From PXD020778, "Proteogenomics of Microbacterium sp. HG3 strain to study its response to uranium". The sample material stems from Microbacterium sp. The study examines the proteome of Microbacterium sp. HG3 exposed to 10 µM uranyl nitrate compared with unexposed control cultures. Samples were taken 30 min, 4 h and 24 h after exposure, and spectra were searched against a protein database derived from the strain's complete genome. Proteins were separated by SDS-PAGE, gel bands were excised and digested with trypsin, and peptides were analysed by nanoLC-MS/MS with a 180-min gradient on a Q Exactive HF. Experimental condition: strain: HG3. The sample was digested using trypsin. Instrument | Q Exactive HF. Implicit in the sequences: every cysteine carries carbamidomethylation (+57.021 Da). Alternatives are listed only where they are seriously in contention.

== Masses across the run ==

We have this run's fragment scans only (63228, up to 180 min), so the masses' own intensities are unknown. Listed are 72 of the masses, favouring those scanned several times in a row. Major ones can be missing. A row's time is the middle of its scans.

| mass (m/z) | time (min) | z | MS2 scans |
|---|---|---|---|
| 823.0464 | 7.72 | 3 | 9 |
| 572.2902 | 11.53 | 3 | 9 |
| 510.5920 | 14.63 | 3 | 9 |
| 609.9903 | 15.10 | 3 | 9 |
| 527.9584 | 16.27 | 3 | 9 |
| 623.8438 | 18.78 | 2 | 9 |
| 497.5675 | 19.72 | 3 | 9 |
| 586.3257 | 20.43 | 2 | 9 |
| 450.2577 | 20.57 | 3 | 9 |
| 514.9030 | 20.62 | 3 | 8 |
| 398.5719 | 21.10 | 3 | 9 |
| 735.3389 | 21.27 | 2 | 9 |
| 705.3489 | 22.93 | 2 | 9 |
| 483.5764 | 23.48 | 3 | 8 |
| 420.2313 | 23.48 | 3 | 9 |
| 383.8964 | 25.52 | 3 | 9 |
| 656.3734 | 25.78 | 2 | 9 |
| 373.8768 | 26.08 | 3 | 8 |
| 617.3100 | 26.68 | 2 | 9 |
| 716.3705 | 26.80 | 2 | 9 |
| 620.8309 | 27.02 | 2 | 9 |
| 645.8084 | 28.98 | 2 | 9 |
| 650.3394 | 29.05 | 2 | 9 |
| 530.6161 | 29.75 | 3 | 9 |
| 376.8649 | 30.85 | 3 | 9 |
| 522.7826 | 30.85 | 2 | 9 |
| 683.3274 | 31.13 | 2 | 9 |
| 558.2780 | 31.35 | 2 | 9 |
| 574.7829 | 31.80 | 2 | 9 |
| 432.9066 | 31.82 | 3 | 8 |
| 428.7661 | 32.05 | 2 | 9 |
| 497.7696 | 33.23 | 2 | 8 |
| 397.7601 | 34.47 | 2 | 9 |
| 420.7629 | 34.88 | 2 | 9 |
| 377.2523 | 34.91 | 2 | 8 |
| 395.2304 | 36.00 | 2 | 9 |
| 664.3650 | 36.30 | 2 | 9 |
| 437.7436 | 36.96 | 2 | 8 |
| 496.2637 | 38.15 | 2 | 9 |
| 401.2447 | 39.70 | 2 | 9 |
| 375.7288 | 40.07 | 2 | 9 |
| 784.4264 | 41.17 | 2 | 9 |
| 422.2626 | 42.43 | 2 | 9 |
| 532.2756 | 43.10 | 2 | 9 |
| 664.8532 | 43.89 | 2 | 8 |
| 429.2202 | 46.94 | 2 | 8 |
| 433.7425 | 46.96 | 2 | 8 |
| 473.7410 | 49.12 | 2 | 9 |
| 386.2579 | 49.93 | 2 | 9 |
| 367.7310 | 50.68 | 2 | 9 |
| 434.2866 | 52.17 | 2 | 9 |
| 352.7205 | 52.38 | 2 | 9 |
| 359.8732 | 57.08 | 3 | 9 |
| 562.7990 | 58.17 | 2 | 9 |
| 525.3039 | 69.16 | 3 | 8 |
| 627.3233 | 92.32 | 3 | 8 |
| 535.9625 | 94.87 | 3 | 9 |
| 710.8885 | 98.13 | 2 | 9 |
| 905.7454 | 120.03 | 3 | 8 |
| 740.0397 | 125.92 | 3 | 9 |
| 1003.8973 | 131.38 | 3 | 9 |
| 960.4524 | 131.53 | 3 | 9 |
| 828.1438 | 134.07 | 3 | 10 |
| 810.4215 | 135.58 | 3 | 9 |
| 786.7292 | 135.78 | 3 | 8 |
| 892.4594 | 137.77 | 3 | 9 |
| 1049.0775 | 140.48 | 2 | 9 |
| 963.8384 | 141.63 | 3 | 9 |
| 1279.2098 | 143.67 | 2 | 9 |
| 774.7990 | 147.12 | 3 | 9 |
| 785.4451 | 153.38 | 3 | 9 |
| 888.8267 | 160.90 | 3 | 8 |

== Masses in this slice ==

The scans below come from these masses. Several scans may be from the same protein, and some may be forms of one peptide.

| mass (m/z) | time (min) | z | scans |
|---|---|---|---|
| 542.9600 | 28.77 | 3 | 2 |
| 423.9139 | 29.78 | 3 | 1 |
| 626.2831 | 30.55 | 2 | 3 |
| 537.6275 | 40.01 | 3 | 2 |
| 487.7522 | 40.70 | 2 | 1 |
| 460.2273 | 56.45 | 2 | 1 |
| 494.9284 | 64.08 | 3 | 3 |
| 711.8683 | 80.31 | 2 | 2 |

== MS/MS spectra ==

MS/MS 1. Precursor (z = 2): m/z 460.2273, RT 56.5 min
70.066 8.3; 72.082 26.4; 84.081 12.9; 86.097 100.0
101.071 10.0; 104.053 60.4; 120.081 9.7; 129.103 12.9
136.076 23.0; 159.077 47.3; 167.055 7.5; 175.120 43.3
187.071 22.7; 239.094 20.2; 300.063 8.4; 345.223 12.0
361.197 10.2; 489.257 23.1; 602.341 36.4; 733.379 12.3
Possible identities: {"DAMLQWR": 0.99}
Annotation: 175.120 y1, 361.197 y2, 489.257 y3, 602.341 y4, 733.379 y5, 187.071 b2, 159.077 a2, 86.097 immonium L/I, 101.071 immonium Q, 104.053 immonium M

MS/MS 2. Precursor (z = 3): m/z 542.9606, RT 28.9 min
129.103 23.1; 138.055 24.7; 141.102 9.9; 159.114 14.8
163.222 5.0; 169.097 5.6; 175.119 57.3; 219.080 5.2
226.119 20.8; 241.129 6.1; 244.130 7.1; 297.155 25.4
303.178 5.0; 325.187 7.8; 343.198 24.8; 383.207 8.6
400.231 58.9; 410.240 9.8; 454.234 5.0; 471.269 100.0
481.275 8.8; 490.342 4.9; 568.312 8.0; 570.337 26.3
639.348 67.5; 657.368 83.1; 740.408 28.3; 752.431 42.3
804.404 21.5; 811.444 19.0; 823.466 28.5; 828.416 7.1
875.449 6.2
Possible identities: {"KDVPAGALAM(ox)SVAPQR": 0.99}
Protein: Bifunctional protein GlmU (glmU, A0AAD3ZY69, Microbacterium maritypicum)
Annotation: 175.119 y1, 303.178 y2, 400.231 y3, 471.269 y4, 570.337 y5, 657.368 y6, 804.404 y7, 875.449 y8, 244.130 b2, 343.198 b3, 568.312 b6, 639.348 b7, 752.431 b8, 823.466 b9, 383.207 y3-NH3, 740.408 y7-CH4SO, 811.444 y8-CH4SO, 226.119 b2-H2O, 325.187 b3-H2O, 141.102 PA-CO internal, 169.097 PA internal, 219.080 AM(ox) internal, 297.155 APQ internal, 410.240 PAGAL internal, 481.275 PAGALA internal

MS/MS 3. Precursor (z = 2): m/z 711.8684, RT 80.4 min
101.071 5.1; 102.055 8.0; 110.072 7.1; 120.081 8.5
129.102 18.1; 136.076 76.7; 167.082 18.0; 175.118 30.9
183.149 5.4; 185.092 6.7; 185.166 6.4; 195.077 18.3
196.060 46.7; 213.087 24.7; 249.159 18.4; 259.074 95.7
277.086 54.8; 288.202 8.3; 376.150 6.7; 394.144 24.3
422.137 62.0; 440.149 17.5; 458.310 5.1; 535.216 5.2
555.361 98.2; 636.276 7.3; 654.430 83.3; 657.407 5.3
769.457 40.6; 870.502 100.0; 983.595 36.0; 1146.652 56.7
Possible identities: {"EM(ox)YLTDVPGLLR": 0.99}
Protein: Bifunctional protein GlmU (glmU, A0AAD3ZY69, Microbacterium maritypicum)
Annotation: 175.118 y1, 288.202 y2, 458.310 y4, 555.361 y5, 654.430 y6, 769.457 y7, 870.502 y8, 983.595 y9, 1146.652 y10, 277.086 b2, 440.149 b3, 213.087 b2-CH4SO, 259.074 b2-H2O, 376.150 b3-CH4SO, 422.137 b3-H2O, 535.216 b4-H2O, 636.276 b5-H2O, 102.055 a1, 136.076 immonium Y

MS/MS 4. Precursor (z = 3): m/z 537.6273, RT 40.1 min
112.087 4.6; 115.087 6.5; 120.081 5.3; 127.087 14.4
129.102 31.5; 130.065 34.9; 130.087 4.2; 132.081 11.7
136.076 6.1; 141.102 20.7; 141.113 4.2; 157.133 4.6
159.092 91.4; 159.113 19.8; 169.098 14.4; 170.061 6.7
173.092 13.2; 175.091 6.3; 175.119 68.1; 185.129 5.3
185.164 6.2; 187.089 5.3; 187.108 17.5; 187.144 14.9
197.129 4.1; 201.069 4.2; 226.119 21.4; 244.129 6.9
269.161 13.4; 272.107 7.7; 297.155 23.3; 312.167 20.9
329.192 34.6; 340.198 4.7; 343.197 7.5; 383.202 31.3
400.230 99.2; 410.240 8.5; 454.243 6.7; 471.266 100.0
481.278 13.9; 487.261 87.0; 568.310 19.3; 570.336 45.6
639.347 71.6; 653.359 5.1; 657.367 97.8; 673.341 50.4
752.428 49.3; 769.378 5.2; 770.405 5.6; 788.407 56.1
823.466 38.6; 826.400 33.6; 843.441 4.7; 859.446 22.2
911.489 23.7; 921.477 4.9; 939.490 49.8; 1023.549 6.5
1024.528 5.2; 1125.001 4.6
Against scan 2, the neutral mass is about 16.00 Da lighter. Recurring here: that scan's b7, b8, b9, y1, y3, y4, y5 and y6. Shifted by that mass: that scan's y7 to 788.407, y8 to 859.446.
Possible identities: {"KDVPAGALAMSVAPQR": 0.99}
Protein: Bifunctional protein GlmU (glmU, A0AAD3ZY69, Microbacterium maritypicum)
Annotation: 175.119 y1, 400.230 y3, 471.266 y4, 570.336 y5, 657.367 y6, 788.407 y7, 859.446 y8, 244.129 b2, 343.197 b3, 568.310 b6, 639.347 b7, 752.428 b8, 823.466 b9, 383.202 y3-NH3, 454.243 y4-NH3, 770.405 y7-H2O, 226.119 b2-H2O, 141.102 PA-CO internal, 157.133 AL-CO internal, 159.113 SV-CO internal, 169.098 PA internal, 185.129 AL internal, 187.108 SV internal, 197.129 VP internal, 297.155 APQ internal, 410.240 PAGAL internal, 481.278 PAGALA internal, 112.087 immonium R-NH3
Probable second peptide in the scan: LTGREPDGLWSAPGR (3+), giving 329.192 y3, 487.261 y5, 673.341 y6, 769.378 b7, 826.400 b8, 843.441 y8, 939.490 b9

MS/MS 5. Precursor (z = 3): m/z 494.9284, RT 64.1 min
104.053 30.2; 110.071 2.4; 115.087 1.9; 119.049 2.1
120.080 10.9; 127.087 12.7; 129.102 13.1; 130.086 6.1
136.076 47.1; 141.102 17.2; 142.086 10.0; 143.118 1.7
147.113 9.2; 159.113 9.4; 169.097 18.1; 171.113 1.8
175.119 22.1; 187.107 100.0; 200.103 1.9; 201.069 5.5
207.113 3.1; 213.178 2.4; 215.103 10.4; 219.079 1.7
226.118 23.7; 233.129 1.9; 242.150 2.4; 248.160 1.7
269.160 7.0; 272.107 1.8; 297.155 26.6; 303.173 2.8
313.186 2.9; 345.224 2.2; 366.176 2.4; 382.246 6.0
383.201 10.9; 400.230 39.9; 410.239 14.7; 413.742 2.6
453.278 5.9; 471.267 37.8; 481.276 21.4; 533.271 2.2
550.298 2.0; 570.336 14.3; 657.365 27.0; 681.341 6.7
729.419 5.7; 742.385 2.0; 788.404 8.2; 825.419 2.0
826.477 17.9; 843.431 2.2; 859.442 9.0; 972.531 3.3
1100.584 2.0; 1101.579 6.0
Compared with scan 4, this peptide measures about 128.10 Da lighter. Shared peaks include that scan's y1, y3, y4, y5, y6, y7 and y8. Shifted by that mass: that scan's b3 to 215.103 (b2 here).
Possible identities: {"DVPAGALAMSVAPQR": 0.99}
Protein: Bifunctional protein GlmU (glmU, A0AAD3ZY69, Microbacterium maritypicum)
Annotation: 175.119 y1, 303.173 y2, 400.230 y3, 471.267 y4, 570.336 y5, 657.365 y6, 788.404 y7, 859.442 y8, 972.531 y9, 1100.584 y11, 215.103 b2, 383.201 y3-NH3, 187.107 a2, 141.102 PA-CO internal, 143.118 VA-CO internal, 169.097 PA internal, 171.113 VA internal, 200.103 AGA internal, 201.069 MS-H2O internal, 219.079 MS internal, 226.118 PQ internal, 242.150 GAL internal, 297.155 APQ internal, 313.186 AGAL internal, 410.239 PAGAL internal, 481.276 PAGALA internal, 104.053 immonium M

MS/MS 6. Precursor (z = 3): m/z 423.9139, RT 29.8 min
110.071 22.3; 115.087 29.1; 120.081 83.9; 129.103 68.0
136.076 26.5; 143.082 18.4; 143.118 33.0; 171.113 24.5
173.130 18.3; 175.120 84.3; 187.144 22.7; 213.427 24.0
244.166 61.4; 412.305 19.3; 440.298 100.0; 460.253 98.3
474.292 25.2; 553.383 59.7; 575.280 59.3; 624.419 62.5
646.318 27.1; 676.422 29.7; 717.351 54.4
Possible identities: {"RVAILAADGVER": 0.99}
Annotation: 175.120 y1, 460.253 y4, 575.280 y5, 646.318 y6, 717.351 y7, 440.298 b4, 553.383 b5, 624.419 b6, 120.081 b2-NH3++, 412.305 a4, 115.087 AA-CO internal, 143.082 AA internal, 143.118 VA-CO internal, 171.113 VA internal

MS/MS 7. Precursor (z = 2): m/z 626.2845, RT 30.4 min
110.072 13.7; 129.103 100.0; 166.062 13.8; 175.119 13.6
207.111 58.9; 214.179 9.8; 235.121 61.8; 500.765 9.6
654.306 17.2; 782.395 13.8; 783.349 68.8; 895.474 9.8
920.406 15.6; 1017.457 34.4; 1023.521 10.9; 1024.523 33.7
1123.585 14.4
Possible identities: {"SFPHEFSGGMR": 0.90}
Annotation: 175.119 y1, 654.306 y6, 783.349 y7, 920.406 y8, 1017.457 y9, 207.111 a2, 235.121 PH internal, 110.072 immonium H

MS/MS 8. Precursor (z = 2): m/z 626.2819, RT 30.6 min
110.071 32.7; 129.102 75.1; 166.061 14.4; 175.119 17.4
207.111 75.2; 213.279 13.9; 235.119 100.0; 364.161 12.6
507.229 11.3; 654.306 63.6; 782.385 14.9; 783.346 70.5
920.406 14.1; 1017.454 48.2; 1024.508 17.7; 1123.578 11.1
The same precursor as scan 7 and at about the same time. Shared peaks include that scan's y1, y6, y7, y8 and y9.
Possible identities: {"SFPHEFSGGMR": 0.90}
Annotation: 175.119 y1, 507.229 y5, 654.306 y6, 783.346 y7, 920.406 y8, 1017.454 y9, 364.161 b6-H2O++, 207.111 a2, 235.119 PH internal, 110.071 immonium H

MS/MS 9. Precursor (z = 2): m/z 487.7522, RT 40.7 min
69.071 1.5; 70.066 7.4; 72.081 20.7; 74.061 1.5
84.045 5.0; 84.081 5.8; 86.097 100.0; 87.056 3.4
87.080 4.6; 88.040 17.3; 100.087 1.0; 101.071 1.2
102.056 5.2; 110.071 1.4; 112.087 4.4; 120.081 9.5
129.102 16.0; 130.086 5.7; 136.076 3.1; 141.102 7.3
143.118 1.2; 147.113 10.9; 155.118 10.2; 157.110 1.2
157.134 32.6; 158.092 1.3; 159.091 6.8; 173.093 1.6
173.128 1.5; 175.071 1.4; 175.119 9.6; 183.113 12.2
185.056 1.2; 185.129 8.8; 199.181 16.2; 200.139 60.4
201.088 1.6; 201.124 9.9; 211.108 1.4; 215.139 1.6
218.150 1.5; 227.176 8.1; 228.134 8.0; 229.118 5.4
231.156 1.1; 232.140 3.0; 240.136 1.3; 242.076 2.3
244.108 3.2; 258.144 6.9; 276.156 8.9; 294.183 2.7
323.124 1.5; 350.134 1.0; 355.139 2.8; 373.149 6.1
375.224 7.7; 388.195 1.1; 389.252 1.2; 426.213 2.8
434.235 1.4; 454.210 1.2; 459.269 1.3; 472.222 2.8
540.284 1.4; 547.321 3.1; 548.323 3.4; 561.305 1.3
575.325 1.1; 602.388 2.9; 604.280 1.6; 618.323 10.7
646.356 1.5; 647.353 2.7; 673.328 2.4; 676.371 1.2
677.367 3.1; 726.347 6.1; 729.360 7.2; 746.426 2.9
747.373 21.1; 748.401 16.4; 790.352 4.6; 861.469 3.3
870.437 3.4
Possible identities: {"NIEGWVEK": 0.99}
Protein: Bifunctional protein GlmU (glmU, A0AAD3ZY69, Microbacterium maritypicum)
Annotation: 147.113 y1, 276.156 y2, 375.224 y3, 561.305 y4, 618.323 y5, 747.373 y6, 228.134 b2, 129.102 y1-H2O, 130.086 y1-NH3, 258.144 y2-H2O, 729.360 y6-H2O, 211.108 b2-NH3, 87.056 a1, 200.139 a2, 201.124 VE-CO internal, 229.118 VE internal, 244.108 GW internal, 355.139 EGW-H2O internal, 373.149 EGW internal, 472.222 EGWV internal, 72.081 immonium V, 84.045 immonium E-H2O, 84.081 immonium K-NH3, 86.097 immonium L/I, 102.056 immonium E, 159.091 immonium W

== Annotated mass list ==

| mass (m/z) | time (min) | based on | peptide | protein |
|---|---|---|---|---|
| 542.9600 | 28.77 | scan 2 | KDVPAGALAM(ox)SVAPQR | glmU |
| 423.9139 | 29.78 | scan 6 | RVAILAADGVER | - |
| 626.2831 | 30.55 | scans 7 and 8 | SFPHEFSGGMR | - |
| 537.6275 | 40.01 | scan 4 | KDVPAGALAMSVAPQR | glmU |
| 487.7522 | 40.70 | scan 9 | NIEGWVEK | glmU |
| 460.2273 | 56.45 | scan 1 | DAMLQWR | - |
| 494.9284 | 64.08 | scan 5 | DVPAGALAMSVAPQR | glmU |
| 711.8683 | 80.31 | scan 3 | EM(ox)YLTDVPGLLR | glmU |

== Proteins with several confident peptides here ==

- Scans 2, 3, 4, 5 and 9: 4 peptides of Bifunctional protein GlmU (glmU, A0AAD3ZY69, Microbacterium maritypicum). These scans cover residues 202-213 and 435-458 of its 476 residues.